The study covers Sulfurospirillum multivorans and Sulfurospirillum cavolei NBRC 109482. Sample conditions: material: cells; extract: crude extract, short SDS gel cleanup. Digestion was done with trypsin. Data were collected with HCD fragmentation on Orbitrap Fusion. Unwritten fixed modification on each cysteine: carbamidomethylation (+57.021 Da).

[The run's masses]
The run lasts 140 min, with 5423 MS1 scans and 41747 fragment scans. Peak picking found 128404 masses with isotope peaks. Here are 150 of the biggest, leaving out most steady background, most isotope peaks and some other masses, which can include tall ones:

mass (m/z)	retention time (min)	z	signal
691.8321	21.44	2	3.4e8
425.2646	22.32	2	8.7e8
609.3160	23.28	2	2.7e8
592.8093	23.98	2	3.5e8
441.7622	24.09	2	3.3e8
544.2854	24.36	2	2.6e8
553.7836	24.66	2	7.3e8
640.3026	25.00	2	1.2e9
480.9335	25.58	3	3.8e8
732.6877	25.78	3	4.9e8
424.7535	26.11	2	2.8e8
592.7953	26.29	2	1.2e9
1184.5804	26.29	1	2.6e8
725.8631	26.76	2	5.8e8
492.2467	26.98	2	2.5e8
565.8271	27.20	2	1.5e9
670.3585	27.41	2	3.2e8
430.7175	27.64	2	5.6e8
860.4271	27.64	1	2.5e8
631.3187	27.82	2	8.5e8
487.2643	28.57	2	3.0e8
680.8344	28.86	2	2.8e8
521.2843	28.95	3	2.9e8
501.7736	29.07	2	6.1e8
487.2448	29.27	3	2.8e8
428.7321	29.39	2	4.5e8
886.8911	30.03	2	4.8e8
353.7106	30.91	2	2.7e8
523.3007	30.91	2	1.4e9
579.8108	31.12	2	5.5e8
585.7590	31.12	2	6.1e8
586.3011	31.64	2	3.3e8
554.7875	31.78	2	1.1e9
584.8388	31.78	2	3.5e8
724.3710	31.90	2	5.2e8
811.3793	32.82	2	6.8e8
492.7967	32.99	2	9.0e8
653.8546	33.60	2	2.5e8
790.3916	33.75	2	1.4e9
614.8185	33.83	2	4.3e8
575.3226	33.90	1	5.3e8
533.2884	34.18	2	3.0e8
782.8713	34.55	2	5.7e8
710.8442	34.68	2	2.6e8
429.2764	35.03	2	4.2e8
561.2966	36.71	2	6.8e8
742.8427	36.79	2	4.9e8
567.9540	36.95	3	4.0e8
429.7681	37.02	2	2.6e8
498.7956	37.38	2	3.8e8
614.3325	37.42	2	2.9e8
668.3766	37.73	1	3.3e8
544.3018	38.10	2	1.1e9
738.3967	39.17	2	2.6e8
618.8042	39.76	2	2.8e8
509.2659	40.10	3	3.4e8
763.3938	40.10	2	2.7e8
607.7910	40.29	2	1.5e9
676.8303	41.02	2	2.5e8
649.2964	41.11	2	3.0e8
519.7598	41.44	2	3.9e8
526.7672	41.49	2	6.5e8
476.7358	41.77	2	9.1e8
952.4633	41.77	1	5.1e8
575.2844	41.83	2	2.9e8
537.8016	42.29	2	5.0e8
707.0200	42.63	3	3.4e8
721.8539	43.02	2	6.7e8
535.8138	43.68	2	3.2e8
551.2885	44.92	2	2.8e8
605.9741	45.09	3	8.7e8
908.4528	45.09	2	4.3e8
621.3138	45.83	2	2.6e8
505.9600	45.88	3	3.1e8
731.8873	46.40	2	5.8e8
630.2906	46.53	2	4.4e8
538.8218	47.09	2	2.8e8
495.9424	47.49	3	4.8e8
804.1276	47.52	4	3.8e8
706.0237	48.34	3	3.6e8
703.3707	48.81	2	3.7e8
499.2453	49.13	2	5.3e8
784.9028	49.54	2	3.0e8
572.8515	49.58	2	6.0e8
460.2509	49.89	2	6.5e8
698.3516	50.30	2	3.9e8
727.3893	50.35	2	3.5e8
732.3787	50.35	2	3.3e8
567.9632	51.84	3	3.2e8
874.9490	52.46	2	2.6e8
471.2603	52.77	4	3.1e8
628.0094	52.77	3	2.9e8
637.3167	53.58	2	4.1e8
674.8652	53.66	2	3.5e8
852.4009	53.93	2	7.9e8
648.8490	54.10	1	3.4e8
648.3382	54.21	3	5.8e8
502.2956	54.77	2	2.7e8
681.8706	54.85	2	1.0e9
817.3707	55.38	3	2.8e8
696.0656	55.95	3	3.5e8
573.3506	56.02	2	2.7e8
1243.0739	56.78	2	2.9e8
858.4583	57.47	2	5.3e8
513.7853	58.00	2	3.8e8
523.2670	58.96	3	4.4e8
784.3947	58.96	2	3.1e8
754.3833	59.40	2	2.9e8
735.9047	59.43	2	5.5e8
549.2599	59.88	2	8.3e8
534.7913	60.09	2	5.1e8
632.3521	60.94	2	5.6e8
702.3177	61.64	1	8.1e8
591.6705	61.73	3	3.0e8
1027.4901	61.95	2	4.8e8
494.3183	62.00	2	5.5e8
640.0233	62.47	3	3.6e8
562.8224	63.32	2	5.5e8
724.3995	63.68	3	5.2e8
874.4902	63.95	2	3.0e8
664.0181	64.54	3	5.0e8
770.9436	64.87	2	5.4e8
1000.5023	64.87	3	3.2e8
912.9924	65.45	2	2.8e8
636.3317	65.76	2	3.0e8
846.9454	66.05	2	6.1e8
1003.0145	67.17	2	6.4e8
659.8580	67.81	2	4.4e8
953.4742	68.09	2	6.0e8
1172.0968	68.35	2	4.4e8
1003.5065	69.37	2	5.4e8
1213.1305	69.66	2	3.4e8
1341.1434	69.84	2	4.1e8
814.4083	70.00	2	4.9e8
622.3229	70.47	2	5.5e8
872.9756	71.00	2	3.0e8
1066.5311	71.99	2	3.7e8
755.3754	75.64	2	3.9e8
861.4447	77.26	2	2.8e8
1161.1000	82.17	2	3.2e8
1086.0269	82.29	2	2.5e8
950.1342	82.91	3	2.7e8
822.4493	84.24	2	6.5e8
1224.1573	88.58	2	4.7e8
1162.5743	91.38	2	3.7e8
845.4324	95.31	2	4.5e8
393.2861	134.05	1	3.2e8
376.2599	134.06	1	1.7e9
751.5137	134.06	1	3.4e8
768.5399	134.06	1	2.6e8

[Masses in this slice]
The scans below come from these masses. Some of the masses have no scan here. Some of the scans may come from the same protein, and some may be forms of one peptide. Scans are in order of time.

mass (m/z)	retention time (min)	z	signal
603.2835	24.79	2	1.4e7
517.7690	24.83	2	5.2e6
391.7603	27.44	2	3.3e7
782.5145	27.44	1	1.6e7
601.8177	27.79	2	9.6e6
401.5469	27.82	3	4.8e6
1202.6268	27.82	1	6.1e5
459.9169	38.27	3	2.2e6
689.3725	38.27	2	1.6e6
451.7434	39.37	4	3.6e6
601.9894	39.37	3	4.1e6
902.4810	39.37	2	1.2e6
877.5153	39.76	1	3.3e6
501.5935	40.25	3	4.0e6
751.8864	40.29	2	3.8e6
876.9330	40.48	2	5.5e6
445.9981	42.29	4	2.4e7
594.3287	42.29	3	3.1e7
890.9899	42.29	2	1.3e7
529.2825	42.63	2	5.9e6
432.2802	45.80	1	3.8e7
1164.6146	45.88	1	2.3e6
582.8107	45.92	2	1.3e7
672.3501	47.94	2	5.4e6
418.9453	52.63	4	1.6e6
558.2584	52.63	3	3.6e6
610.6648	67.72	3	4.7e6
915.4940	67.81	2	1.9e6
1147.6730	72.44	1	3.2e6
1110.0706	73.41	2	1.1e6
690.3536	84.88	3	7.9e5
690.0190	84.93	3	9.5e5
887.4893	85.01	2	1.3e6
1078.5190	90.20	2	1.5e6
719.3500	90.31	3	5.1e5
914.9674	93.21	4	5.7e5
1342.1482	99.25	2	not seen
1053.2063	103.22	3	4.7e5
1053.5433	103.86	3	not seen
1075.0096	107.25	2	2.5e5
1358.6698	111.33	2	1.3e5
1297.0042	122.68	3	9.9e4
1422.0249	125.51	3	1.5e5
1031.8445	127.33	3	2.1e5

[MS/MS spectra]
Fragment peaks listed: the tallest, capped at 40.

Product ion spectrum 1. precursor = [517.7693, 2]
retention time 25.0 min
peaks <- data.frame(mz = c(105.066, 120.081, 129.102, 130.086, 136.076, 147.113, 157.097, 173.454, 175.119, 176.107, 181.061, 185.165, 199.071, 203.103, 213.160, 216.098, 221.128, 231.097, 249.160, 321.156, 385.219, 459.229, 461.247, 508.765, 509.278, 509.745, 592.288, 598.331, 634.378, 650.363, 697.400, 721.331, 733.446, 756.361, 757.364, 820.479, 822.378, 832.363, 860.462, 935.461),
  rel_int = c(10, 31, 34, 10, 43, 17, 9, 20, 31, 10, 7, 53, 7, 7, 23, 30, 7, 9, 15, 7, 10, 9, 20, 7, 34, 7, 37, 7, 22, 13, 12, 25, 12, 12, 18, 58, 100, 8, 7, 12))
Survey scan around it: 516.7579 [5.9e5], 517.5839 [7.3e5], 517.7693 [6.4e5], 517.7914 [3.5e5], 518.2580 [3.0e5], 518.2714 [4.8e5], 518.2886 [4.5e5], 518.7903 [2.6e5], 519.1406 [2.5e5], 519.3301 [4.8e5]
Peak annotations: y_7+ = 822.378; a_2+ = 185.165; y_5+ = 592.288; y_1+ = 175.119; y_6+ = 721.331; b_2+ = 213.160; y_4+ = 461.247; y_8+ = 935.461; y_8-H2O++ = 459.229; prec-H2O++ = 508.765
Sequences that fit:
1) VLTEMSQAR, 99%
Probably mixed in: RLDNVVYR (2+, m/z 517.79): b_3+ = 385.219; b_5+ = 598.331; y_5+ = 650.363; b_6+ = 697.400; b_7+ = 860.462

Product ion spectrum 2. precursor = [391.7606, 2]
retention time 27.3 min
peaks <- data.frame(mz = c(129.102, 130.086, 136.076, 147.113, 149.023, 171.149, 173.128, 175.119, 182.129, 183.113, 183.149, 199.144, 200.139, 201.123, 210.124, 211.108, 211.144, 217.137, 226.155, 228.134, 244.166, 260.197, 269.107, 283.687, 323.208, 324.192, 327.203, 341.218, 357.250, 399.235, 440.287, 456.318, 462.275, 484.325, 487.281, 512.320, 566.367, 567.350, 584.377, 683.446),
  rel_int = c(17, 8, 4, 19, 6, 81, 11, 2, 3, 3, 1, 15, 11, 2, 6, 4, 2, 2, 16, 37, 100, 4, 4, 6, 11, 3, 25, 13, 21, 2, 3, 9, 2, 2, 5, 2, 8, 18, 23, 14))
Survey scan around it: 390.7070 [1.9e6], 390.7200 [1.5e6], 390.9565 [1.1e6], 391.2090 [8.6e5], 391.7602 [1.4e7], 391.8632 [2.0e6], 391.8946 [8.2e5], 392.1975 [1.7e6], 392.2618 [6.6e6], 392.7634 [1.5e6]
Peak annotations: y_2+ = 244.166; a_2+ = 171.149; int VQ = 228.134; b_3+ = 327.203; y_5+ = 584.377; y_3+ = 357.250; y_1+ = 147.113; y_5-NH3+ = 567.350; y_1-H2O+ = 129.102; y_2-H2O+ = 226.155; b_2+ = 199.144; y_6+ = 683.446; int QVL = 341.218; int VQ-CO = 200.139; y_4+ = 456.318; y_1-NH3+ = 130.086; int VQVL = 440.287; int LP = 211.144; int LP-CO = 183.149
Sequences that fit:
1) VVQVLPK, 99%

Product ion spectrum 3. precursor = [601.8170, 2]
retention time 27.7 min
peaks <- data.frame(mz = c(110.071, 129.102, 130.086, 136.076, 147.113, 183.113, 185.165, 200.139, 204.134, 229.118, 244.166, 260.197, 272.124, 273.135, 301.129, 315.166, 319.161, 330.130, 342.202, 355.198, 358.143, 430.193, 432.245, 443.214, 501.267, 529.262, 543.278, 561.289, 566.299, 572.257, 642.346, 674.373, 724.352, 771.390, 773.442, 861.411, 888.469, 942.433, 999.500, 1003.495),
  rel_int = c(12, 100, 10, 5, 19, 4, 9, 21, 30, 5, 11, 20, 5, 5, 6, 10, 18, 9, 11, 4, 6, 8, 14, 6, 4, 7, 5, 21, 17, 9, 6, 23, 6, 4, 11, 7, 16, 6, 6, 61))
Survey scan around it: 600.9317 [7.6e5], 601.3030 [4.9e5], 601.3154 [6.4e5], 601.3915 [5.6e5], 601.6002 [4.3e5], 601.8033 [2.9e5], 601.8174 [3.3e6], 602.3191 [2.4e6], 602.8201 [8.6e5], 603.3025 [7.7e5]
Peak annotations: y_1-H2O+ = 129.102; y_9+ = 1003.495; y_2+ = 204.134; y_6+ = 674.373; y_5+ = 561.289; b_2+ = 200.139; y_1+ = 147.113; y_3+ = 319.161; y_10++ = 566.299; y_8+ = 888.469; y_4+ = 432.245; y_7+ = 773.442; int VIE = 342.202; y_1-NH3+ = 130.086; b_3+ = 315.166; int DDV = 330.130; b_4+ = 430.193; b_5+ = 529.262; b_6+ = 642.346; b_9+ = 999.500; int DDVI = 443.214; y_5-H2O+ = 543.278; int ID = 229.118; b_7+ = 771.390; a_5+ = 501.267; b_2-NH3+ = 183.113
Sequences that fit:
1) AKDDVIEIDGK, 99%

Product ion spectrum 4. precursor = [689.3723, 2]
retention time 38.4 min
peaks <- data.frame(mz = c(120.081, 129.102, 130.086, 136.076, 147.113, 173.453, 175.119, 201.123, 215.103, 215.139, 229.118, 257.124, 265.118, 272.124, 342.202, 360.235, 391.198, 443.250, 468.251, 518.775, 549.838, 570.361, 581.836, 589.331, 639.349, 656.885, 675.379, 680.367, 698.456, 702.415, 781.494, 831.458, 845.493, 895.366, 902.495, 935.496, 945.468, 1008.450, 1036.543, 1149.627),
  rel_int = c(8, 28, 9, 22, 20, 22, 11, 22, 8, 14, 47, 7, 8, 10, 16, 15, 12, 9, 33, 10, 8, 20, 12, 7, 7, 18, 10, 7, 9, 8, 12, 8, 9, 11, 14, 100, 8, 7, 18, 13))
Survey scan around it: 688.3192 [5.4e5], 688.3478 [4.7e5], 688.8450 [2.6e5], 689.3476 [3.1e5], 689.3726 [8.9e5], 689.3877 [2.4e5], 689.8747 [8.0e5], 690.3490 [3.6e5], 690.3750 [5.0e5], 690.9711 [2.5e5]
Peak annotations: y_8+ = 935.496; b_2+ = 229.118; y_8++ = 468.251; Imm-Y = 136.076; a_2+ = 201.123; y_9+ = 1036.543; b_3+ = 342.202; y_3+ = 360.235; int LT = 215.139; y_10+ = 1149.627; y_1+ = 175.119; y_9++ = 518.775; y_6+ = 675.379; b_4+ = 443.250; prec-H2O++ = 680.367
Sequences that fit:
1) VELTPYSLDKGR, 99%

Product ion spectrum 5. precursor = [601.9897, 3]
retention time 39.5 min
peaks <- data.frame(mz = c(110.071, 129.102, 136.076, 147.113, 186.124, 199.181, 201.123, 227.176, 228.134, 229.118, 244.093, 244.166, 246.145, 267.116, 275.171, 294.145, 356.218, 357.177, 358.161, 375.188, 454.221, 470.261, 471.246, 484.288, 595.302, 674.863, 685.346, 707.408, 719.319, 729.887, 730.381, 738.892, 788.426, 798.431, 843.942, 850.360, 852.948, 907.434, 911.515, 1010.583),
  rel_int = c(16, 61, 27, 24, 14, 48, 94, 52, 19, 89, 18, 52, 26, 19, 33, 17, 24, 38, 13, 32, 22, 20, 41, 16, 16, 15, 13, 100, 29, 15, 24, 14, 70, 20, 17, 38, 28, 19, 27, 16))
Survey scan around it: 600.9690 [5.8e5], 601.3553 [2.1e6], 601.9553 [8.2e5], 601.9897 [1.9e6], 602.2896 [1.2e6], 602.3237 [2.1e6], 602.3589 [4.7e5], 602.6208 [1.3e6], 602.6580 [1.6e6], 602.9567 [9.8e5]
Peak annotations: a_2+ = 201.123; b_2+ = 229.118; y_14++ = 788.426; y_1-H2O+ = 129.102; int IL = 227.176; int IL-CO = 199.181; int EVQ = 357.177; y_3+ = 275.171; y_15++ = 852.948; y_8+ = 911.515; y_13-NH3++ = 730.381; y_1+ = 147.113; y_7+ = 798.431; int VQ = 228.134; y_15-H2O++ = 843.942; Imm-H = 110.071; y_9+ = 1010.583; y_12++ = 674.863; y_13-H2O++ = 729.887; y_2-H2O+ = 186.124; y_13++ = 738.892; y_6+ = 685.346
Sequences that fit:
1) VEVQNSHVILCHIAGK, 99%

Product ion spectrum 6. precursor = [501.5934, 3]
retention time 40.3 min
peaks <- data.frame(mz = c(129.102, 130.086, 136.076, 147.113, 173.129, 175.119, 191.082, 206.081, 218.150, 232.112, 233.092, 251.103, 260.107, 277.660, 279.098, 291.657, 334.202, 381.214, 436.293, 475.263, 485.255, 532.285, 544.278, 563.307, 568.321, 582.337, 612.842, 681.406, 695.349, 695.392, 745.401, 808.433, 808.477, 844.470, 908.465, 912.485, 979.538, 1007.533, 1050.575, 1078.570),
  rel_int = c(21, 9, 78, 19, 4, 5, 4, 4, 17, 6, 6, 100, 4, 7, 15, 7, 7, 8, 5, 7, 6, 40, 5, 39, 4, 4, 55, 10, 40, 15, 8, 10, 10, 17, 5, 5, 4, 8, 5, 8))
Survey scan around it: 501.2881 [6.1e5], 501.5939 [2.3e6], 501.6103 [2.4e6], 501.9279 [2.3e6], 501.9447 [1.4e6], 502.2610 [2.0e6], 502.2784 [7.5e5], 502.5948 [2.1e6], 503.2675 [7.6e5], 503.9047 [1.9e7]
Peak annotations: a_2+ = 251.103; Imm-Y = 136.076; y_11++ = 612.842; y_10++ = 563.307; y_1-H2O+ = 129.102; y_1+ = 147.113; y_2+ = 218.150; b_2+ = 279.098; y_1-NH3+ = 130.086; y_3+ = 381.214; y_8+ = 912.485; y_9-H2O+ = 1050.575; y_4+ = 544.278
Sequences that fit:
1) DYVGRPSALYYAK, 99%
Probably mixed in: CVKPPLLYGNVSR (3+, m/z 501.61): y_1+ = 175.119; b_2+ = 260.107; y_4+ = 475.263; b_4+ = 485.255; y_5+ = 532.285; y_6+ = 695.349; b_6+ = 695.392; y_7+ = 808.433; b_7+ = 808.477

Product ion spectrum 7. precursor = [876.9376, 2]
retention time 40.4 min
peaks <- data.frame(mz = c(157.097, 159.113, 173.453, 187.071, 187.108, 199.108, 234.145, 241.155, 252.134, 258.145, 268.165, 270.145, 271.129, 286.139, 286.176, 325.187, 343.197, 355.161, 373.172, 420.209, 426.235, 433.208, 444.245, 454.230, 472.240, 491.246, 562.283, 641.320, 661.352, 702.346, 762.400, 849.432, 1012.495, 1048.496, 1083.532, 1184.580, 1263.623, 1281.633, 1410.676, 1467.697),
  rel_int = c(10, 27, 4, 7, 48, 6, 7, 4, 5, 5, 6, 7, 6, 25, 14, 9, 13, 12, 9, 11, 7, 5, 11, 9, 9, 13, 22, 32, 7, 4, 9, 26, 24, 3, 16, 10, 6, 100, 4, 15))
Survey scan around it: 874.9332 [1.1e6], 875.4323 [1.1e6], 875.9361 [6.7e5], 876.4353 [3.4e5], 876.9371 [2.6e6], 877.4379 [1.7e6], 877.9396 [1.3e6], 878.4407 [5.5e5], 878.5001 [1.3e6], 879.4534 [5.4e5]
Peak annotations: y_13+ = 1281.633; b_2+ = 187.108; y_13++ = 641.320; a_2+ = 159.113; y_9+ = 849.432; int VGE = 286.139; y_10+ = 1012.495; y_6+ = 562.283; y_11+ = 1083.532; y_15+ = 1467.697; b_3+ = 286.176; b_4+ = 343.197; y_5+ = 491.246; y_4+ = 420.209; a_5+ = 444.245; int VG = 157.097; y_12+ = 1184.580; b_4-H2O+ = 325.187; b_5-H2O+ = 454.230; b_5+ = 472.240; y_8+ = 762.400; y_7+ = 661.352; y_2+ = 234.145; int GE = 187.071; int PTA = 270.145; b_3-H2O+ = 268.165; y_13-H2O+ = 1263.623; int PT = 199.108; int PTA-H2O = 252.134; int PTAY = 433.208; y_14+ = 1410.676
Sequences that fit:
1) SVVGEPTAYSTVAAGESK, 99%

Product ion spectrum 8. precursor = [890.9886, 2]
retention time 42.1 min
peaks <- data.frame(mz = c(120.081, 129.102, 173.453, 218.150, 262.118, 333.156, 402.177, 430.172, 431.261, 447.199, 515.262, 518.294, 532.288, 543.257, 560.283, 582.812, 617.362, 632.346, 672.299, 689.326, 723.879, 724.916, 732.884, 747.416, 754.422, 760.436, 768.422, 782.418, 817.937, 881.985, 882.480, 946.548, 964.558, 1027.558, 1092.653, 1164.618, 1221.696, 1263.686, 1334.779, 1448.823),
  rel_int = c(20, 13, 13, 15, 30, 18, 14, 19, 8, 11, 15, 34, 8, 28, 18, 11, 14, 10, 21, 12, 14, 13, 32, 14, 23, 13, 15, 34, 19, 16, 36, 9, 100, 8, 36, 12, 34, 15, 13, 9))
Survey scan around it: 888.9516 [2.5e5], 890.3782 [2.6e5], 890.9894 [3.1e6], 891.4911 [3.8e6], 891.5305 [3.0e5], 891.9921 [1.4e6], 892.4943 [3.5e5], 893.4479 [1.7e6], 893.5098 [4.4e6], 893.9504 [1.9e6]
Peak annotations: y_9+ = 964.558; y_10+ = 1092.653; prec-NH3++ = 882.480; y_11+ = 1221.696; b_15++ = 782.418; y_5+ = 518.294; b_14++ = 732.884; b_3+ = 262.118; b_6-NH3+ = 543.257; y_7+ = 754.422; b_7-NH3+ = 672.299; Imm-F = 120.081; b_16++ = 817.937; b_5-NH3+ = 430.172; b_6+ = 560.283; b_4+ = 333.156; prec-H2O++ = 881.985; b_12+ = 1263.686; y_2+ = 218.150; y_6+ = 617.362; b_14-H2O++ = 723.879; y_1-H2O+ = 129.102; y_12+ = 1334.779; y_13++ = 724.916; y_14++ = 760.436; b_11+ = 1164.618; b_7+ = 689.326; b_11++ = 582.812; b_5+ = 447.199; b_12++ = 632.346; y_9-H2O+ = 946.548; y_13+ = 1448.823; a_6+ = 532.288; y_4+ = 431.261; b_10+ = 1027.558
Sequences that fit:
1) GGFANLEKPIHVSNVAK, 99%

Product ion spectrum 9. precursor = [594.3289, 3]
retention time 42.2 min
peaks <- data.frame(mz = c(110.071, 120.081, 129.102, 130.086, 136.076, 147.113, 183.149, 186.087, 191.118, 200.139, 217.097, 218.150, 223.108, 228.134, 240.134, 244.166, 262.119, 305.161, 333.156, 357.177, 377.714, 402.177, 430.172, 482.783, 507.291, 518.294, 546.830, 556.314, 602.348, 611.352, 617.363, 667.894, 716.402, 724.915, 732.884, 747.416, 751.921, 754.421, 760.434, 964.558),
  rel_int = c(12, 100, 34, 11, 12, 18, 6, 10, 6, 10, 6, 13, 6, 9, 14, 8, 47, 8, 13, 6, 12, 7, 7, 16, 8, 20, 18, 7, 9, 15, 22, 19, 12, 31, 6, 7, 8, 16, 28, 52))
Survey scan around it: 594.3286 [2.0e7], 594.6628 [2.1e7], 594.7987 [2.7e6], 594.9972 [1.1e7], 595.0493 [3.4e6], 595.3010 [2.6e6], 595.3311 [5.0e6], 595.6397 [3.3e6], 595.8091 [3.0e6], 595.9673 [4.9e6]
The same neutral mass as scan 8, in a different charge state and at about the same time. Recurring here: that scan's b_14++, y_2+, y_5+, y_6+, y_7+, y_9+, y_13++ and y_14++.
Peak annotations: Imm-F = 120.081; y_9+ = 964.558; b_3+ = 262.119; y_1-H2O+ = 129.102; y_13++ = 724.915; y_14++ = 760.434; y_6+ = 617.363; y_5+ = 518.294; y_12++ = 667.894; y_10++ = 546.830; y_1+ = 147.113; y_7+ = 754.421; y_9++ = 482.783; y_11++ = 611.352; b_4+ = 333.156; y_2+ = 218.150; y_13-NH3++ = 716.402; y_7++ = 377.714; Imm-H = 110.071; y_1-NH3+ = 130.086; y_2-H2O+ = 200.139; int AN = 186.087; int NL = 228.134; y_11-H2O++ = 602.348; y_14-NH3++ = 751.921; y_14+++ = 507.291; a_4+ = 305.161; b_5-NH3+ = 430.172; y_15+++ = 556.314; int NLE = 357.177; b_14++ = 732.884
Sequences that fit:
1) GGFANLEKPIHVSNVAK, 99%

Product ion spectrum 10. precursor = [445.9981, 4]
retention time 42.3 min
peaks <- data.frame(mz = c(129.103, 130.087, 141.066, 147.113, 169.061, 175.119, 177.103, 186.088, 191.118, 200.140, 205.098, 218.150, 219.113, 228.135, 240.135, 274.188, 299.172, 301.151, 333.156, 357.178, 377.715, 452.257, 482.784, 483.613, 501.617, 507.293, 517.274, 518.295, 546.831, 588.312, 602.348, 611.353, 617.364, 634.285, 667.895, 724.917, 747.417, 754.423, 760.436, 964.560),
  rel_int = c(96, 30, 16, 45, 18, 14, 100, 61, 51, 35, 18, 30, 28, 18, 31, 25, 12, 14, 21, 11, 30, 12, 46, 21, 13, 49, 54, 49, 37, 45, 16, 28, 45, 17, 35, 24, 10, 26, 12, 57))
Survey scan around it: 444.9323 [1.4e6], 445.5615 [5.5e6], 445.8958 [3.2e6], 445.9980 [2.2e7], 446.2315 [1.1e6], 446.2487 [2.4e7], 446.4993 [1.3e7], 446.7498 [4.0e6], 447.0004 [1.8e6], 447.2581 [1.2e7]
The same neutral mass as scan 8, at another charge and at about the same time. Shared peaks include that scan's b_4+, y_2+, y_5+, y_6+, y_7+, y_9+, y_13++ and y_14++.
Peak annotations: int GF-CO = 177.103; y_1-H2O+ = 129.103; int AN = 186.088; y_9+ = 964.560; int FA-CO = 191.118; y_14+++ = 507.293; y_5+ = 518.295; y_9++ = 482.784; y_6+ = 617.364; y_1+ = 147.113; y_10++ = 546.831; y_12++ = 667.895; y_2-H2O+ = 200.140; y_7++ = 377.715; y_2+ = 218.150; y_1-NH3+ = 130.087; int FA = 219.113; y_11++ = 611.353; y_7+ = 754.423; y_13++ = 724.917; b_4+ = 333.156; y_13+++ = 483.613; int GF = 205.098; int NL = 228.135; y_11-H2O++ = 602.348; int VSN = 301.151; int ANL = 299.172; y_14++ = 760.436; int NLE = 357.178
Sequences that fit:
1) GGFANLEKPIHVSNVAK, 99%

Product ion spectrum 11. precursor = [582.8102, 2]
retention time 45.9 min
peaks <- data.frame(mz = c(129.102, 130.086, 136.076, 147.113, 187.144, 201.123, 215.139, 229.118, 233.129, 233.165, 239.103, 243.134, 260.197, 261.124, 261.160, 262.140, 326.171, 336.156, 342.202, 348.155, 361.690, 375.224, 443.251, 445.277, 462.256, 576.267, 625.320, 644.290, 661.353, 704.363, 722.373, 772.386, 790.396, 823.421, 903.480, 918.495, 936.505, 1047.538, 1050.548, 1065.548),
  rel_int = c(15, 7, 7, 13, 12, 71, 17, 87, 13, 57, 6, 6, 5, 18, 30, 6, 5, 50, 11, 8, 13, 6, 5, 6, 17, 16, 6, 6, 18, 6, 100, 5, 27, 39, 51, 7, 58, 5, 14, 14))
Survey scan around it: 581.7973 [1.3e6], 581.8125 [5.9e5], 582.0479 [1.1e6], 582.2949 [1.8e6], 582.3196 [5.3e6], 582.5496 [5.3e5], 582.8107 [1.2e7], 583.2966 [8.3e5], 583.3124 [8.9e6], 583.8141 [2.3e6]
Against scan 4, the neutral mass is about 213.12 Da lighter. Recurring here: scan 4's b_2+, b_3+ and b_4+. Shifted by that mass, divided by the ion's charge: scan 4's y_3+ to 147.113 (y_1+ here), y_6+ to 462.256 (y_4+ here), y_8+ to 722.373 (y_6+ here), y_8++ to 361.690 (y_6++ here), y_9+ to 823.421 (y_7+ here).
Peak annotations: y_6+ = 722.373; b_2+ = 229.118; a_2+ = 201.123; y_8+ = 936.505; b_8+ = 903.480; y_7+ = 823.421; b_7+ = 790.396; int PY = 261.124; int LT = 215.139; y_4+ = 462.256; int PYSLD = 576.267; y_1-H2O+ = 129.102; y_9+ = 1065.548; y_1+ = 147.113; int PY-CO = 233.129; y_6++ = 361.690; int LT-CO = 187.144; b_3+ = 342.202; int PYS = 348.155; y_8-H2O+ = 918.495; y_1-NH3+ = 130.086; Imm-Y = 136.076; y_2+ = 262.140; y_5+ = 625.320; int EL = 243.134; y_6-H2O+ = 704.363; y_3+ = 375.224; y_9-H2O+ = 1047.538; b_7-H2O+ = 772.386; b_4+ = 443.251
Sequences that fit:
1) VELTPYSLDK, 99%

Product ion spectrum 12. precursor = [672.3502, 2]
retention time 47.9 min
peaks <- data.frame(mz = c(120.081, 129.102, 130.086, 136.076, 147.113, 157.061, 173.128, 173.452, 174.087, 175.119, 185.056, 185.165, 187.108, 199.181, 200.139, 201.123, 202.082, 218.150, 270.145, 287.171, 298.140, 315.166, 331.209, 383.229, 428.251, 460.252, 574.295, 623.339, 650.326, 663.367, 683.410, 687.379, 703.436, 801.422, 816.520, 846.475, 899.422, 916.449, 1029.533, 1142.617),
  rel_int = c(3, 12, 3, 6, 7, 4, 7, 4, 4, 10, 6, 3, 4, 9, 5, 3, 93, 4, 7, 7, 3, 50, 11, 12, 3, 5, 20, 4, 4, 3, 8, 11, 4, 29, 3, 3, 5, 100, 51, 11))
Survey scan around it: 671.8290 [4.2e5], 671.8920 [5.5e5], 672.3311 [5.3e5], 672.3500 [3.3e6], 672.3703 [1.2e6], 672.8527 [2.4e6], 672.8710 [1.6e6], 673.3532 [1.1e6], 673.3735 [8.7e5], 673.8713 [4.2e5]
Peak annotations: y_8+ = 916.449; b_2+ = 202.082; y_9+ = 1029.533; b_3+ = 315.166; y_7+ = 801.422; y_5+ = 574.295; y_10+ = 1142.617; y_6+ = 687.379; y_3+ = 331.209; y_1+ = 175.119; a_3+ = 287.171; b_2-NH3+ = 185.056; y_4+ = 460.252; y_8-NH3+ = 899.422; a_2+ = 174.087; b_3-NH3+ = 298.140; b_4+ = 428.251
Sequences that fit:
1) SNLIDNLNEGVR, 99%

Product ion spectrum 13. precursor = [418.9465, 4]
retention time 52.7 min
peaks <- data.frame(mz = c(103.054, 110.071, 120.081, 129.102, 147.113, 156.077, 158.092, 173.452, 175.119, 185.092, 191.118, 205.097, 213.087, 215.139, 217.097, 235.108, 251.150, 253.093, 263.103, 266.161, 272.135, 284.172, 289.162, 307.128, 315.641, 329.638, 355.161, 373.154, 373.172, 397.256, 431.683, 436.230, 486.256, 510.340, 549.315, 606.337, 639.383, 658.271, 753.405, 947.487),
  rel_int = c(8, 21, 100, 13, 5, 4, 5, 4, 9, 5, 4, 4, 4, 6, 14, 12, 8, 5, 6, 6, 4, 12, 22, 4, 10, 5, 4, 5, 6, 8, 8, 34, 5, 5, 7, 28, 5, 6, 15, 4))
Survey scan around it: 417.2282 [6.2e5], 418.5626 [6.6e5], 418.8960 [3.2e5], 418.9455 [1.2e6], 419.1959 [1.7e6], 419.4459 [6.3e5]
Peak annotations: Imm-F = 120.081; y_4+ = 436.230; y_6+ = 606.337; y_3+ = 289.162; Imm-H = 110.071; y_7+ = 753.405; a_2+ = 235.108; y_1+ = 175.119; y_5+ = 549.315; int PDHNGH = 658.271; b_2+ = 263.103; y_1-NH3+ = 158.092; int DP-CO = 185.092; int DH = 253.093; y_3-NH3+ = 272.135; y_9+ = 947.487; int DP = 213.087; int FG = 205.097
Sequences that fit:
1) FDPDHNGHFGIFGGR, 99%

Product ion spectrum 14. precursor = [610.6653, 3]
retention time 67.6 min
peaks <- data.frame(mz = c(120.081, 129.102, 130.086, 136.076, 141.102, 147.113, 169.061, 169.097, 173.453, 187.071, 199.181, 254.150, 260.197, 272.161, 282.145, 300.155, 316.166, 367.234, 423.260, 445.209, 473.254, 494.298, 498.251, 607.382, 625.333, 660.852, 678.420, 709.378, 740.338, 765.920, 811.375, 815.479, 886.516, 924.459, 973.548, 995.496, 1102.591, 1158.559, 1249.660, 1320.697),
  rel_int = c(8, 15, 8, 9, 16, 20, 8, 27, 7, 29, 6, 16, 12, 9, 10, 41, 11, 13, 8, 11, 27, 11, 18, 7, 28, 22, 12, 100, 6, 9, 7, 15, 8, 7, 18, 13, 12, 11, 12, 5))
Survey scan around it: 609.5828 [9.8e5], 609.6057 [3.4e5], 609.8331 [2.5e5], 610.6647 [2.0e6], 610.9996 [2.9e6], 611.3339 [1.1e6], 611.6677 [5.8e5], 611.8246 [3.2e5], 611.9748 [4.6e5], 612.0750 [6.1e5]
Peak annotations: y_13++ = 709.378; b_3+ = 300.155; b_2+ = 187.071; y_11++ = 625.333; int PA = 169.097; y_12++ = 660.852; y_1+ = 147.113; y_9+ = 973.548; int PA-CO = 141.102; y_1-H2O+ = 129.102; y_7+ = 815.479; y_10+ = 1102.591; y_6+ = 678.420; y_2+ = 260.197; y_11+ = 1249.660; int PAFE = 445.209; y_4+ = 494.298; int PAF = 316.166; b_3-H2O+ = 282.145; Imm-Y = 136.076; a_3+ = 272.161; y_14++ = 765.920; y_1-NH3+ = 130.086; y_8+ = 886.516; Imm-F = 120.081; b_2-H2O+ = 169.061; y_3+ = 423.260; y_5+ = 607.382; y_12+ = 1320.697
Sequences that fit:
1) EGIIPAFESAHAIAYLK, 99%

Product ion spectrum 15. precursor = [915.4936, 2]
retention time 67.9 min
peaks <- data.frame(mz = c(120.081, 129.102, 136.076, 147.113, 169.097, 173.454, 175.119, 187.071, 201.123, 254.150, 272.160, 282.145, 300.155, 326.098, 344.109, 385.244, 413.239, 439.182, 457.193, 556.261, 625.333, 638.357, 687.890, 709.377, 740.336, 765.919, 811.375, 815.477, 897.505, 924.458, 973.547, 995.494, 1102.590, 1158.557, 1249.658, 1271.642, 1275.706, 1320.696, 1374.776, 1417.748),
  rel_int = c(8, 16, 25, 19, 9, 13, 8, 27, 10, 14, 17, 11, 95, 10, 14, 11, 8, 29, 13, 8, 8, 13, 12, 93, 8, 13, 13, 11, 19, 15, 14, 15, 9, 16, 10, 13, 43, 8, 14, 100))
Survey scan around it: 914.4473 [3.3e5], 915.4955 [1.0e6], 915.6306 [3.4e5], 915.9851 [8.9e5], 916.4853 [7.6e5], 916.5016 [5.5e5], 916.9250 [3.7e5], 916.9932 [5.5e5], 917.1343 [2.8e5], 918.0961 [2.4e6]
Same neutral mass as scan 14, at another charge and at about the same time. Shared peaks include scan 14's y_7+, y_9+, y_10+, y_11+, y_11++, y_12+, y_13++ and y_14++.
Peak annotations: y_13+ = 1417.748; b_3+ = 300.155; y_13++ = 709.377; b_2+ = 187.071; Imm-Y = 136.076; y_1+ = 147.113; a_3+ = 272.160; y_1-H2O+ = 129.102; y_9+ = 973.547; y_14++ = 765.919; y_7+ = 815.477; a_4+ = 385.244; b_3-H2O+ = 282.145; y_11+ = 1249.658; y_10+ = 1102.590; int PA = 169.097; y_12+ = 1320.696; y_11++ = 625.333; Imm-F = 120.081; b_4+ = 413.239
Sequences that fit:
1) EGIIPAFESAHAIAYLK, 99%

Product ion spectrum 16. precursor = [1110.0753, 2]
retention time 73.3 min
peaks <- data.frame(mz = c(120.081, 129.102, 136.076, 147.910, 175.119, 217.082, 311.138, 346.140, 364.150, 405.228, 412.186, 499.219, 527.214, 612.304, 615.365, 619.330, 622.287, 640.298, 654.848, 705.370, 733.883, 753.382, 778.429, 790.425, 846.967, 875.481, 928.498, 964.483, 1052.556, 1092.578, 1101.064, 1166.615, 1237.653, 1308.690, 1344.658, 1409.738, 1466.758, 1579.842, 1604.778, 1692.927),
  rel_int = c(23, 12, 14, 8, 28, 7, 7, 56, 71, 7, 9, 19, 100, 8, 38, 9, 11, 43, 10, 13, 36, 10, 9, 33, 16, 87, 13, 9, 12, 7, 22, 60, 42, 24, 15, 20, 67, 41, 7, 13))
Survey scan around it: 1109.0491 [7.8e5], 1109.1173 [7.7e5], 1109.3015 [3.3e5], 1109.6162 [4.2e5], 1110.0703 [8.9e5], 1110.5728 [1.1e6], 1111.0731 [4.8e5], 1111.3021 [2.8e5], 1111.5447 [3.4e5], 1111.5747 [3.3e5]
Peak annotations: b_4+ = 527.214; y_7+ = 875.481; b_3+ = 364.150; y_14+ = 1466.758; y_10+ = 1166.615; b_3-H2O+ = 346.140; b_5+ = 640.298; y_11+ = 1237.653; y_15+ = 1579.842; y_5+ = 615.365; y_14++ = 733.883; y_15++ = 790.425; y_1+ = 175.119; y_12+ = 1308.690; Imm-F = 120.081; prec-H2O++ = 1101.064; y_13+ = 1409.738; a_4+ = 499.219; y_16++ = 846.967; b_13+ = 1344.658; Imm-Y = 136.076; y_13++ = 705.370; y_16+ = 1692.927; y_17++ = 928.498; y_19++ = 1052.556; b_5-H2O+ = 622.287; b_6+ = 753.382; y_12++ = 654.848; y_11++ = 619.330; b_9-H2O+ = 964.483; int TFY = 412.186; y_6+ = 778.429; a_5+ = 612.304; b_2+ = 217.082; b_15+ = 1604.778; int FY = 311.138; y_3+ = 405.228
Sequences that fit:
1) DTFYIIGTAAGPHPYPLMVR, 99%

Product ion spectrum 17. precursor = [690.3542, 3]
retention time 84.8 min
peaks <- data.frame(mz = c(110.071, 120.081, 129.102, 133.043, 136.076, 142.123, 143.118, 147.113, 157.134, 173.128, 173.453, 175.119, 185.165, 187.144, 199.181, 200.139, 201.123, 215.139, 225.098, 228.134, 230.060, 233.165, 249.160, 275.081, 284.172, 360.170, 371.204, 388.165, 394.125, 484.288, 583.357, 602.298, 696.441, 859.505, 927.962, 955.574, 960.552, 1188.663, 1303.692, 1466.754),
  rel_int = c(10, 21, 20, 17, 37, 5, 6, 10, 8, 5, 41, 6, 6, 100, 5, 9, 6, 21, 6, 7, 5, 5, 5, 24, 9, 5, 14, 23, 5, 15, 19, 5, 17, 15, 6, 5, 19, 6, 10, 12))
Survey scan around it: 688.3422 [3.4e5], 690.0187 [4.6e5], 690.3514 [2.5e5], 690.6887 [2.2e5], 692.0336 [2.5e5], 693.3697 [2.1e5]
Peak annotations: a_2+ = 187.144; Imm-Y = 136.076; int CN = 275.081; int ICN = 388.165; b_2+ = 215.139; y_1-H2O+ = 129.102; y_5+ = 583.357; y_8+ = 960.552; Imm-C(cam) = 133.043; y_6+ = 696.441; y_7+ = 859.505; y_4+ = 484.288; y_3+ = 371.204; y_12+ = 1466.754; y_11+ = 1303.692; Imm-H = 110.071; y_1+ = 147.113; y_2+ = 284.172; int NL-CO = 200.139; int NL = 228.134; int LS = 201.123; y_10+ = 1188.663; int SH = 225.098; int LS-CO = 173.128; int YDD = 394.125; b_5+ = 602.298
Sequences that fit:
1) TICNLYDDLTYLVLSHK selected as M+1, 99%

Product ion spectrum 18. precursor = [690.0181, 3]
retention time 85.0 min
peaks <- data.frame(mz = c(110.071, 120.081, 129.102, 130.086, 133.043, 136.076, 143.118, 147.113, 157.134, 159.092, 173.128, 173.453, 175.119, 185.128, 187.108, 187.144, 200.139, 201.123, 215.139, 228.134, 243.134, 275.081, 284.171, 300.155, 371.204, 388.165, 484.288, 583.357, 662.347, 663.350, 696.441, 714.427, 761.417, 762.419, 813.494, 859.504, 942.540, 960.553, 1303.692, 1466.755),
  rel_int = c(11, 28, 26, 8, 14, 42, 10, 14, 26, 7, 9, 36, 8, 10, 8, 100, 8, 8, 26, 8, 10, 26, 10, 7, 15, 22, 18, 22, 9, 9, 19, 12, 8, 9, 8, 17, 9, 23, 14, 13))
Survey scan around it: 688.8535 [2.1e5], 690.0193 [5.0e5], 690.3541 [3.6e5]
Peak annotations: a_2+ = 187.144; Imm-Y = 136.076; int CN = 275.081; y_1-H2O+ = 129.102; b_2+ = 215.139; y_8+ = 960.553; int ICN = 388.165; y_5+ = 583.357; y_6+ = 696.441; y_4+ = 484.288; y_7+ = 859.504; y_3+ = 371.204; Imm-C(cam) = 133.043; y_11+ = 1303.692; y_1+ = 147.113; y_12+ = 1466.755; Imm-H = 110.071; y_2+ = 284.171; int LS-CO = 173.128; y_8-H2O+ = 942.540; int NL-CO = 200.139; y_1-NH3+ = 130.086; int NL = 228.134; int LS = 201.123
Sequences that fit:
1) TICNLYDDLTYLVLSHK, 99%

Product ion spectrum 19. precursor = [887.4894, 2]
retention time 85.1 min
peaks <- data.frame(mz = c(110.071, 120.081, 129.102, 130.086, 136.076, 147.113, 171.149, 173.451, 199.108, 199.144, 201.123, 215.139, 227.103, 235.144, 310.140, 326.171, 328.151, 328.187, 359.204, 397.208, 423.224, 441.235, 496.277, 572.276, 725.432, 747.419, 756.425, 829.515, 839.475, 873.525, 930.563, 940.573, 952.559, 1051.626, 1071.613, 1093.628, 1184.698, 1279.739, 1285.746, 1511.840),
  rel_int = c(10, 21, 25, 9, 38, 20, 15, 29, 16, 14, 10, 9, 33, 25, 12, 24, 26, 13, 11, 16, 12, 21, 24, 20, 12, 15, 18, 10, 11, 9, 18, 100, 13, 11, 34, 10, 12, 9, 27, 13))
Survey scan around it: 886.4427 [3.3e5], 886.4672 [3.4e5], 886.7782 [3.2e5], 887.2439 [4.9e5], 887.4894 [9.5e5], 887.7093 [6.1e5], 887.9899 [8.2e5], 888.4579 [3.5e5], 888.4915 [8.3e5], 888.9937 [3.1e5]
Peak annotations: y_8+ = 940.573; Imm-Y = 136.076; y_9+ = 1071.613; int PE = 227.103; y_11+ = 1285.746; int PET = 328.151; a_2+ = 235.144; y_1-H2O+ = 129.102; int VPE = 326.171; int PETL = 441.235; b_5-H2O+ = 572.276; y_1+ = 147.113; y_13++ = 756.425; int PE-CO = 199.108; y_13-H2O++ = 747.419; y_13+ = 1511.840; int PET-H2O = 310.140; y_10+ = 1184.698; y_1-NH3+ = 130.086; int TL = 215.139
Sequences that fit:
1) YVPETLMPVLIELEK, 90%

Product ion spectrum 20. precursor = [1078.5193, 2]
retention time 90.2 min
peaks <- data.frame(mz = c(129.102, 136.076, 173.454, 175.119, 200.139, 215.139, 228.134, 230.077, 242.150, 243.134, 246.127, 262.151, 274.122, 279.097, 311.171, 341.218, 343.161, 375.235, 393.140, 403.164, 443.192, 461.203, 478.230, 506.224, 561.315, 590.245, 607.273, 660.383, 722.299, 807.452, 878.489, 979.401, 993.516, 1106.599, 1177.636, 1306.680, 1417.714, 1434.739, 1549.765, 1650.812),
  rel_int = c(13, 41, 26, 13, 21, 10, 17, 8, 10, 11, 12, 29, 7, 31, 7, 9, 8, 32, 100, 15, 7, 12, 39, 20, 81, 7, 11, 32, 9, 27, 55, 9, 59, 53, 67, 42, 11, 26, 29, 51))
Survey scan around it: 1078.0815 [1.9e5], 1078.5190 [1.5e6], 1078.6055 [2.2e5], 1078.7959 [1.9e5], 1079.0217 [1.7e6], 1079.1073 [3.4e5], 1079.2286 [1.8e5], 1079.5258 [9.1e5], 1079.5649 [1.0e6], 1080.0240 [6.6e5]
Peak annotations: b_3+ = 393.140; y_4+ = 561.315; y_10+ = 1177.636; y_8+ = 993.516; y_7+ = 878.489; y_9+ = 1106.599; y_14+ = 1650.812; y_11+ = 1306.680; Imm-Y = 136.076; a_4+ = 478.230; y_3+ = 375.235; y_5+ = 660.383; b_2+ = 279.097; y_13+ = 1549.765; y_2+ = 262.151; y_6+ = 807.452; y_12+ = 1434.739; int NI-CO = 200.139; b_4+ = 506.224; int NI = 228.134; y_1+ = 175.119; b_5+ = 607.273; y_12-NH3+ = 1417.714; int IT = 215.139; b_8+ = 979.401; b_6+ = 722.299; int DNI = 343.161; int DN = 230.077; b_5-NH3+ = 590.245
Sequences that fit:
1) YDNITDQEALDAFVWLSR, 99%

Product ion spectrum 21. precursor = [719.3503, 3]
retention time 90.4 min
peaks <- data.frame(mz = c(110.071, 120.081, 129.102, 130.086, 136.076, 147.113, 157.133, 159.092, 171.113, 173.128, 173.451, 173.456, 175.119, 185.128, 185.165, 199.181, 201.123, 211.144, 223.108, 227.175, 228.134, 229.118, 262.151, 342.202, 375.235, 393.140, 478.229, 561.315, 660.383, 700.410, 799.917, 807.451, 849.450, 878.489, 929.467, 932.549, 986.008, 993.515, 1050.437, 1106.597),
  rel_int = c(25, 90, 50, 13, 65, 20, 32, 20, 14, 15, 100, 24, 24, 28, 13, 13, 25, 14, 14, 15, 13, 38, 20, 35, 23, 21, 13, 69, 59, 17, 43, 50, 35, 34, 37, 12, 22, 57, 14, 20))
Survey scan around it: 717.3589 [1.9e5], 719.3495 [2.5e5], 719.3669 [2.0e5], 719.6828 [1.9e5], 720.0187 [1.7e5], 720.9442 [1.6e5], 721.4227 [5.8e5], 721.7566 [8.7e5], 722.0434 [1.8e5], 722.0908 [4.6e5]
The same neutral mass as scan 20, in a different charge state and at about the same time. Recurring here: that scan's y_2+, y_3+, y_4+, y_5+, y_6+, y_7+, y_8+ and y_9+.
Peak annotations: Imm-F = 120.081; y_4+ = 561.315; Imm-Y = 136.076; y_5+ = 660.383; y_8+ = 993.515; y_6+ = 807.451; int LD = 229.118; y_7+ = 878.489; int AL-CO = 157.133; int AL = 185.128; int LS = 201.123; y_1+ = 175.119; y_3+ = 375.235; b_3+ = 393.140; Imm-W = 159.092; y_9+ = 1106.597; y_2+ = 262.151; int LS-CO = 173.128; b_9+ = 1050.437; int NI = 228.134
Sequences that fit:
1) YDNITDQEALDAFVWLSR, 99%

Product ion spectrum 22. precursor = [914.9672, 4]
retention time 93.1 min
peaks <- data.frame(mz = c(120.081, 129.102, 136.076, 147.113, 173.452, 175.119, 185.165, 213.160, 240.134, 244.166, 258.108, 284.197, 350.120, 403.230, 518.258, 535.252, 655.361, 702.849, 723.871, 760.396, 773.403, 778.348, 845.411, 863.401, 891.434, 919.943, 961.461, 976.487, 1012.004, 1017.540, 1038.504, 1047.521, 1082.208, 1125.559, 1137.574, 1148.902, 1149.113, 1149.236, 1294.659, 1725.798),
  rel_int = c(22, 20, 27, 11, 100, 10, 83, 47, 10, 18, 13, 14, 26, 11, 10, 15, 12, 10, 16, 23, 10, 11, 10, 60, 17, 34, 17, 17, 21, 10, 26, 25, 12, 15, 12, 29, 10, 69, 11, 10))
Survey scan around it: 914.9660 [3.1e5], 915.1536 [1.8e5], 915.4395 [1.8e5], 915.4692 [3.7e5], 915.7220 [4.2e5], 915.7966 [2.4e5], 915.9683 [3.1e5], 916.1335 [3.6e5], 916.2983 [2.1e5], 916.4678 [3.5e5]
Peak annotations: a_2+ = 185.165; y_34+++ 13C = 1149.236; y_15++ = 863.401; b_2+ = 213.160; y_16++ = 919.943; y_34+++ = 1148.902; y_9+ = 1038.504; y_19++ = 1047.521; y_7+ = 760.396; Imm-F = 120.081; y_18++ = 1012.004; y_8+ = 891.434; y_17++ = 976.487; b_16-H2O++ = 723.871; b_3+ = 284.197; y_10+ = 1137.574; y_32+++ = 1082.208; y_13++ = 778.348; y_3+ = 403.230; y_1+ = 175.119; y_4+ = 518.258; y_15+ = 1725.798; b_17-H2O++ = 773.403
Sequences that fit:
1) VIAETGAGQHGVATATVAALLGLECEVFMGGKDVER, 90%

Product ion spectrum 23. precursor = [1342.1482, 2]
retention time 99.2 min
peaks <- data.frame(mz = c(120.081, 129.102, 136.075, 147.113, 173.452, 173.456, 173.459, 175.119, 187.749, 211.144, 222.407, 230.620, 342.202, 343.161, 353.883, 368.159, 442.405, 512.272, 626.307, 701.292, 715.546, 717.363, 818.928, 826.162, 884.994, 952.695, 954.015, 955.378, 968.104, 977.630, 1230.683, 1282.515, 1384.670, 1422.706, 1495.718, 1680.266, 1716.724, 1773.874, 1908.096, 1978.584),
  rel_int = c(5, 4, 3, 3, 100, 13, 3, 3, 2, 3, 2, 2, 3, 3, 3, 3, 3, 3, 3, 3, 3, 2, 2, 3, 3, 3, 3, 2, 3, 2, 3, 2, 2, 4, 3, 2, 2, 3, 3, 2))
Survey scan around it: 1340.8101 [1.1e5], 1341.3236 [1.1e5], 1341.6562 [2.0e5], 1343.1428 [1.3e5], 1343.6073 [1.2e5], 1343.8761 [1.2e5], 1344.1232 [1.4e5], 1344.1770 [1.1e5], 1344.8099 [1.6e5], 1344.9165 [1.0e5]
Peak annotations: -
Sequences that fit: unknown

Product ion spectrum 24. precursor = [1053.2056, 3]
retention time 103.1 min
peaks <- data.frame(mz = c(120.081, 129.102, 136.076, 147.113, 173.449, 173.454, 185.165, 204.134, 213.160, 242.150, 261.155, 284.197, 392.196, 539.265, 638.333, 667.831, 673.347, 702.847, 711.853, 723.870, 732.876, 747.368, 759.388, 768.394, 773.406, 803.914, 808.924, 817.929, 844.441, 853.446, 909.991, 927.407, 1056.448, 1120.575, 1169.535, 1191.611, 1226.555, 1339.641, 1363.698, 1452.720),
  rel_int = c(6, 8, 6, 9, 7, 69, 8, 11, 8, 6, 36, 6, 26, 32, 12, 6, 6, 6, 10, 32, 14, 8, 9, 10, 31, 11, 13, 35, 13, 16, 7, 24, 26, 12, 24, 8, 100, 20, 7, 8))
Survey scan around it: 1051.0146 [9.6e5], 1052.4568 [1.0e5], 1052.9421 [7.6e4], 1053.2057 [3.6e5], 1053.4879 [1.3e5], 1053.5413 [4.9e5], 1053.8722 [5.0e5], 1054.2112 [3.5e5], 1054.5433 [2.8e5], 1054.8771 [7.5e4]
Against scan 22, this peptide measures about 499.24 Da lighter. Shared peaks include scan 22's b_2+ and b_3+. Moved by the same mass: that scan's y_7+ to 261.155 (y_3+ here), y_8+ to 392.196 (y_4+ here), y_9+ to 539.265 (y_5+ here), y_10+ to 638.333 (y_6+ here), y_15+ to 1226.555 (y_11+ here).
Peak annotations: y_11+ = 1226.555; y_3+ = 261.155; b_18++ = 817.929; y_5+ = 539.265; b_16-H2O++ = 723.870; b_17-H2O++ = 773.406; y_9+ = 1056.448; y_4+ = 392.196; y_10+ = 1169.535; y_8+ = 927.407; y_12+ = 1339.641; b_19++ = 853.446; b_16++ = 732.876; b_18-H2O++ = 808.924; b_19-H2O++ = 844.441; y_6+ = 638.333; b_12+ = 1120.575; y_2+ = 204.134; y_1+ = 147.113; y_13+ = 1452.720; y_1-H2O+ = 129.102; b_2+ = 213.160; a_2+ = 185.165; b_13+ = 1191.611; b_20++ = 909.991; b_15+ = 1363.698; b_3+ = 284.197; Imm-F = 120.081; b_15-H2O++ = 673.347; int VAA = 242.150
Sequences that fit:
1) VIAETGAGQHGVATATVAALLGLECEVFMGGK, 99%

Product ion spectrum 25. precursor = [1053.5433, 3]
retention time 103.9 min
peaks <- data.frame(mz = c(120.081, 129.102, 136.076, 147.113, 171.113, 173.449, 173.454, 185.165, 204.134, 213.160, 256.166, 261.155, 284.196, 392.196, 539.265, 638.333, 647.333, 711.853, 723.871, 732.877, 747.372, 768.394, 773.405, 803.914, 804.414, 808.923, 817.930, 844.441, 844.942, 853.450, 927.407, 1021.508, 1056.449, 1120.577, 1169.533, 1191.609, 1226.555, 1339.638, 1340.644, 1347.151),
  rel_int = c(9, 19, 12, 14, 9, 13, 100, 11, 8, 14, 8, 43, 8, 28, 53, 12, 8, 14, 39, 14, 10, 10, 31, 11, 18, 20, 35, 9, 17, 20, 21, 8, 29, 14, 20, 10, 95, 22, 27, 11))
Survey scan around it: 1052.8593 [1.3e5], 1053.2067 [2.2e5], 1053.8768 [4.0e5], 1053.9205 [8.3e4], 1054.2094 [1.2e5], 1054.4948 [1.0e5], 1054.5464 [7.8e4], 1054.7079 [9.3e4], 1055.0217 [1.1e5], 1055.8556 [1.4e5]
Peak annotations: y_11+ = 1226.555; y_5+ = 539.265; y_3+ = 261.155; b_16-H2O++ = 723.871; b_18++ = 817.930; b_17-H2O++ = 773.405; y_9+ = 1056.449; y_4+ = 392.196; y_12+ 13C = 1340.644; y_12+ = 1339.638; y_8+ = 927.407; y_10+ = 1169.533; b_18-H2O++ = 808.923; b_19++ = 853.450; y_1-H2O+ = 129.102; b_19-H2O++ 13C = 844.942; b_16++ = 732.877; b_12+ = 1120.577; b_2+ = 213.160; y_1+ = 147.113; y_6+ = 638.333; a_2+ = 185.165; b_13+ = 1191.609; b_19-H2O++ = 844.441; int VA = 171.113; Imm-F = 120.081; y_2+ = 204.134; int AAL = 256.166; b_3+ = 284.196; b_11+ = 1021.508
Sequences that fit:
1) VIAETGAGQHGVATATVAALLGLECEVFMGGK selected as M+1, 99%

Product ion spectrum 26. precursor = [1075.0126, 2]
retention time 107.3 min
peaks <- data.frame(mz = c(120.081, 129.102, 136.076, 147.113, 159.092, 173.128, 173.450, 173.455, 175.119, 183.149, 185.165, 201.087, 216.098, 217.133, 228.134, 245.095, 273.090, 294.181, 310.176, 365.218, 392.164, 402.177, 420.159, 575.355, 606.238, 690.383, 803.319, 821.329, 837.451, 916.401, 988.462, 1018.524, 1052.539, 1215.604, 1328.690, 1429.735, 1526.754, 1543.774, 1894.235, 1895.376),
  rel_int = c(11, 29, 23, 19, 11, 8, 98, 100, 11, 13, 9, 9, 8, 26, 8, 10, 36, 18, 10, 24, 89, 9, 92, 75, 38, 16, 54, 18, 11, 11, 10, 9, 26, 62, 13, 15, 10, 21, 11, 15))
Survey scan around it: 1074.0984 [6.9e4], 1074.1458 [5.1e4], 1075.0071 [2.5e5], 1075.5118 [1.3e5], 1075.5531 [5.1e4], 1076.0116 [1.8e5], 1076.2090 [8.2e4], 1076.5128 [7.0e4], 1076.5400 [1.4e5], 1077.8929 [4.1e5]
Peak annotations: -
Sequences that fit: none found

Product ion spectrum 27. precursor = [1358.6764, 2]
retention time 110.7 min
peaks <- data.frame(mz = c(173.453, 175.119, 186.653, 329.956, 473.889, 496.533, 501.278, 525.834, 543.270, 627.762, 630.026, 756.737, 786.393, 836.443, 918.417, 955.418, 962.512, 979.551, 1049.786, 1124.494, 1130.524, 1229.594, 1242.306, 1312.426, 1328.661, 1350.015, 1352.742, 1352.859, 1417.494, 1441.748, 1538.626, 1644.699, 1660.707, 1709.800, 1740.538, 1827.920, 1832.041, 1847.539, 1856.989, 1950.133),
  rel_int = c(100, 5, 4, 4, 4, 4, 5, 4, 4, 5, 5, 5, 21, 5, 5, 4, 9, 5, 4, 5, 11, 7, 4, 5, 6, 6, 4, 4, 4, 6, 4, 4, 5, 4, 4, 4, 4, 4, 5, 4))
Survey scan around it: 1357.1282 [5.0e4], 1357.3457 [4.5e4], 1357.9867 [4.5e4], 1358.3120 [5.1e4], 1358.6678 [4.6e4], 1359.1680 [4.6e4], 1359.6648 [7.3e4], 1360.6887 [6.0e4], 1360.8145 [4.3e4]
Peak annotations: -
Sequences that fit: not identified

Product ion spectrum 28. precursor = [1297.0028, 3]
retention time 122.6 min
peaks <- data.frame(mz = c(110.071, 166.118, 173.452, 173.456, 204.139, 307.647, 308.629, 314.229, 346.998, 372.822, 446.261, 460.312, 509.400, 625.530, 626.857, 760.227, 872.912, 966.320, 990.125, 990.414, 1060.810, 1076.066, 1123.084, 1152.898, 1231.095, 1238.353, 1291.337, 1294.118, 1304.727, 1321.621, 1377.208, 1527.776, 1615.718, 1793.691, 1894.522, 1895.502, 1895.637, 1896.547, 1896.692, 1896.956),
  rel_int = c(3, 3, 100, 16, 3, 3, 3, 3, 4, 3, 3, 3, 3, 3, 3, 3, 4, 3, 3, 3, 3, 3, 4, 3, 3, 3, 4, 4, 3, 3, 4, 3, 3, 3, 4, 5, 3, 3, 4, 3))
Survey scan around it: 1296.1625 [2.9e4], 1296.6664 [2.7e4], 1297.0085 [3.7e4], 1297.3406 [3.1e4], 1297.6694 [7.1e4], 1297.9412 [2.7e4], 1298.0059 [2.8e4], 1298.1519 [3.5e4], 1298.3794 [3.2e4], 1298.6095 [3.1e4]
Peak annotations: -
Sequences that fit: unidentified

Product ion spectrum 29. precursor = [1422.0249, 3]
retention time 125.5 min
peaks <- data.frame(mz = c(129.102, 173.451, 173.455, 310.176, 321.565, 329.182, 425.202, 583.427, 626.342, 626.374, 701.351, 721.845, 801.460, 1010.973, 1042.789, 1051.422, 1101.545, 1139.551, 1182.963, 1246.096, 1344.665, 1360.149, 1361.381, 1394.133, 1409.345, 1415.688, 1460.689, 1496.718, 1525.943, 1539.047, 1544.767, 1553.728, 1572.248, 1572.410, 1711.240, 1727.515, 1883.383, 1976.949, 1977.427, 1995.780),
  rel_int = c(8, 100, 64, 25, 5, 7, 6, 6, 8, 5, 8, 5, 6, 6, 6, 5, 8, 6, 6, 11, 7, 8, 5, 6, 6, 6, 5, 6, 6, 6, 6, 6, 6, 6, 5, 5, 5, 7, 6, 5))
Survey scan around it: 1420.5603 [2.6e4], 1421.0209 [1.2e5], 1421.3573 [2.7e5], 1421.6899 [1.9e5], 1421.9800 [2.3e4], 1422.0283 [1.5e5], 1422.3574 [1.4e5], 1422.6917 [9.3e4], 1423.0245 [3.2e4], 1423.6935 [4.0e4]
Peak annotations: -
Sequences that fit: unassigned

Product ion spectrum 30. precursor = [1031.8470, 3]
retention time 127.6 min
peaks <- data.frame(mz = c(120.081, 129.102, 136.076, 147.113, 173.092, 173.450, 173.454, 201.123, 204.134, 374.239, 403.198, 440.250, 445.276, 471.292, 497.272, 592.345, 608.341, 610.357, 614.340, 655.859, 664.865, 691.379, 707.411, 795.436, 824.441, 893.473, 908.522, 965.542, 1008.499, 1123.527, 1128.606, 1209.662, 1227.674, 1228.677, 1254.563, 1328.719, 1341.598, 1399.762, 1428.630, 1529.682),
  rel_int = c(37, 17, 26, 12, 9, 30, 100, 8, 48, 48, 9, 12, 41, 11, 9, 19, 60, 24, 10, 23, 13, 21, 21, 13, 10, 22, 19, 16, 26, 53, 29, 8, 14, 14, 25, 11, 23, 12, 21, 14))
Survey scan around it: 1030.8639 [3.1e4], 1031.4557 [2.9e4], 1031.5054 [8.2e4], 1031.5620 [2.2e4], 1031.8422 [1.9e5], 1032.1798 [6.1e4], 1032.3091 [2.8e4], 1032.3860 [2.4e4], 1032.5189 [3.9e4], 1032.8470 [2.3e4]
Peak annotations: -
Sequences that fit: no confident match

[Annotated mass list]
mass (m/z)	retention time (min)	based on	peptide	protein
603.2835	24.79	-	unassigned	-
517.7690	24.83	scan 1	VLTEMSQAR	napB
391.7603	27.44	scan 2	VVQVLPK	rplX
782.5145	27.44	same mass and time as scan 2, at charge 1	VVQVLPK	rplX
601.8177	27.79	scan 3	AKDDVIEIDGK	infA
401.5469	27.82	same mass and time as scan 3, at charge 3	AKDDVIEIDGK	infA
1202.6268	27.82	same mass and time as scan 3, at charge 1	AKDDVIEIDGK	infA
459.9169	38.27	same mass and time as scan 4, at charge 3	VELTPYSLDKGR	infA
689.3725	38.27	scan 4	VELTPYSLDKGR	infA
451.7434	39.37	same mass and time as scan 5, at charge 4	VEVQNSHVILCHIAGK	infA
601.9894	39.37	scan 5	VEVQNSHVILCHIAGK	infA
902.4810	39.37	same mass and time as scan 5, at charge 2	VEVQNSHVILCHIAGK	infA
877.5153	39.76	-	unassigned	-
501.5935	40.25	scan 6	DYVGRPSALYYAK	trpB1
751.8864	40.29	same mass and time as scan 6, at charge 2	DYVGRPSALYYAK	trpB1
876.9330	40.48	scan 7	SVVGEPTAYSTVAAGESK	napB
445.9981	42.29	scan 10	GGFANLEKPIHVSNVAK	rplX
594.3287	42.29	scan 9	GGFANLEKPIHVSNVAK	rplX
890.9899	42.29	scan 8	GGFANLEKPIHVSNVAK	rplX
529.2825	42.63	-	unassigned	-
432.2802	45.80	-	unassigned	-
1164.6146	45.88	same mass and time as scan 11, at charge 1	VELTPYSLDK	infA
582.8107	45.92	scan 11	VELTPYSLDK	infA
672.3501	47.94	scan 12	SNLIDNLNEGVR	napB
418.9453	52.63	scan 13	FDPDHNGHFGIFGGR	trpB1
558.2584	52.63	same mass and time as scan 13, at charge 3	FDPDHNGHFGIFGGR	trpB1
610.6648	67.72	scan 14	EGIIPAFESAHAIAYLK	trpB1
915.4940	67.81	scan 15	EGIIPAFESAHAIAYLK	trpB1
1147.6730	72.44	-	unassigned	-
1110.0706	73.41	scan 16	DTFYIIGTAAGPHPYPLMVR	trpB1
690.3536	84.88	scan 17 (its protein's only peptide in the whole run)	TICNLYDDLTYLVLSHK selected as M+1	histidine kinase (A0AA86AIS4) (rests on one peptide)
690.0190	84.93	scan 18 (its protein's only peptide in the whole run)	TICNLYDDLTYLVLSHK	histidine kinase (A0AA86AIS4) (rests on one peptide)
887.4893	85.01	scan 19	YVPETLMPVLIELEK	trpB1
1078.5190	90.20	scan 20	YDNITDQEALDAFVWLSR	trpB1
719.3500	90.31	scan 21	YDNITDQEALDAFVWLSR	trpB1
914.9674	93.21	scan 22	VIAETGAGQHGVATATVAALLGLECEVFMGGKDVER	trpB1
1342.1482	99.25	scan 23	unassigned	-
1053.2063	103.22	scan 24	VIAETGAGQHGVATATVAALLGLECEVFMGGK	trpB1
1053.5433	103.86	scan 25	VIAETGAGQHGVATATVAALLGLECEVFMGGK selected as M+1	trpB1
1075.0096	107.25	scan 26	unassigned	-
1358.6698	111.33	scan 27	unassigned	-
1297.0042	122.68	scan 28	unassigned	-
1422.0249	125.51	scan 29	unassigned	-
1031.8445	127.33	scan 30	unassigned	-

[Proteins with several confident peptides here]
- Scans 1, 7 and 12: 3 peptides of Periplasmic nitrate reductase, electron transfer subunit (napB, A0AA86AKH5). These scans cover residues 44-61, 121-129 and 163-174 of its 174 residues.
- Scans 2, 8, 9 and 10: 2 peptides of Large ribosomal subunit protein uL24 (rplX, A0AA86AP69). These scans cover residues 27-33 and 58-74 of its 78 residues.
- Scans 3, 4, 5 and 11: 4 peptides of Translation initiation factor IF-1 (infA, A0AA86APA7). These scans cover residues 2-12, 24-39 and 55-66 of its 72 residues.
- Scans 6, 13, 14, 15, 16, 19, 20, 21, 22, 24 and 25: 8 peptides of Tryptophan synthase beta chain (trpB1, A0AA86AKF3). These scans cover residues 9-38, 59-71, 114-149, 191-210, 332-349 and 351-367 of its 401 residues.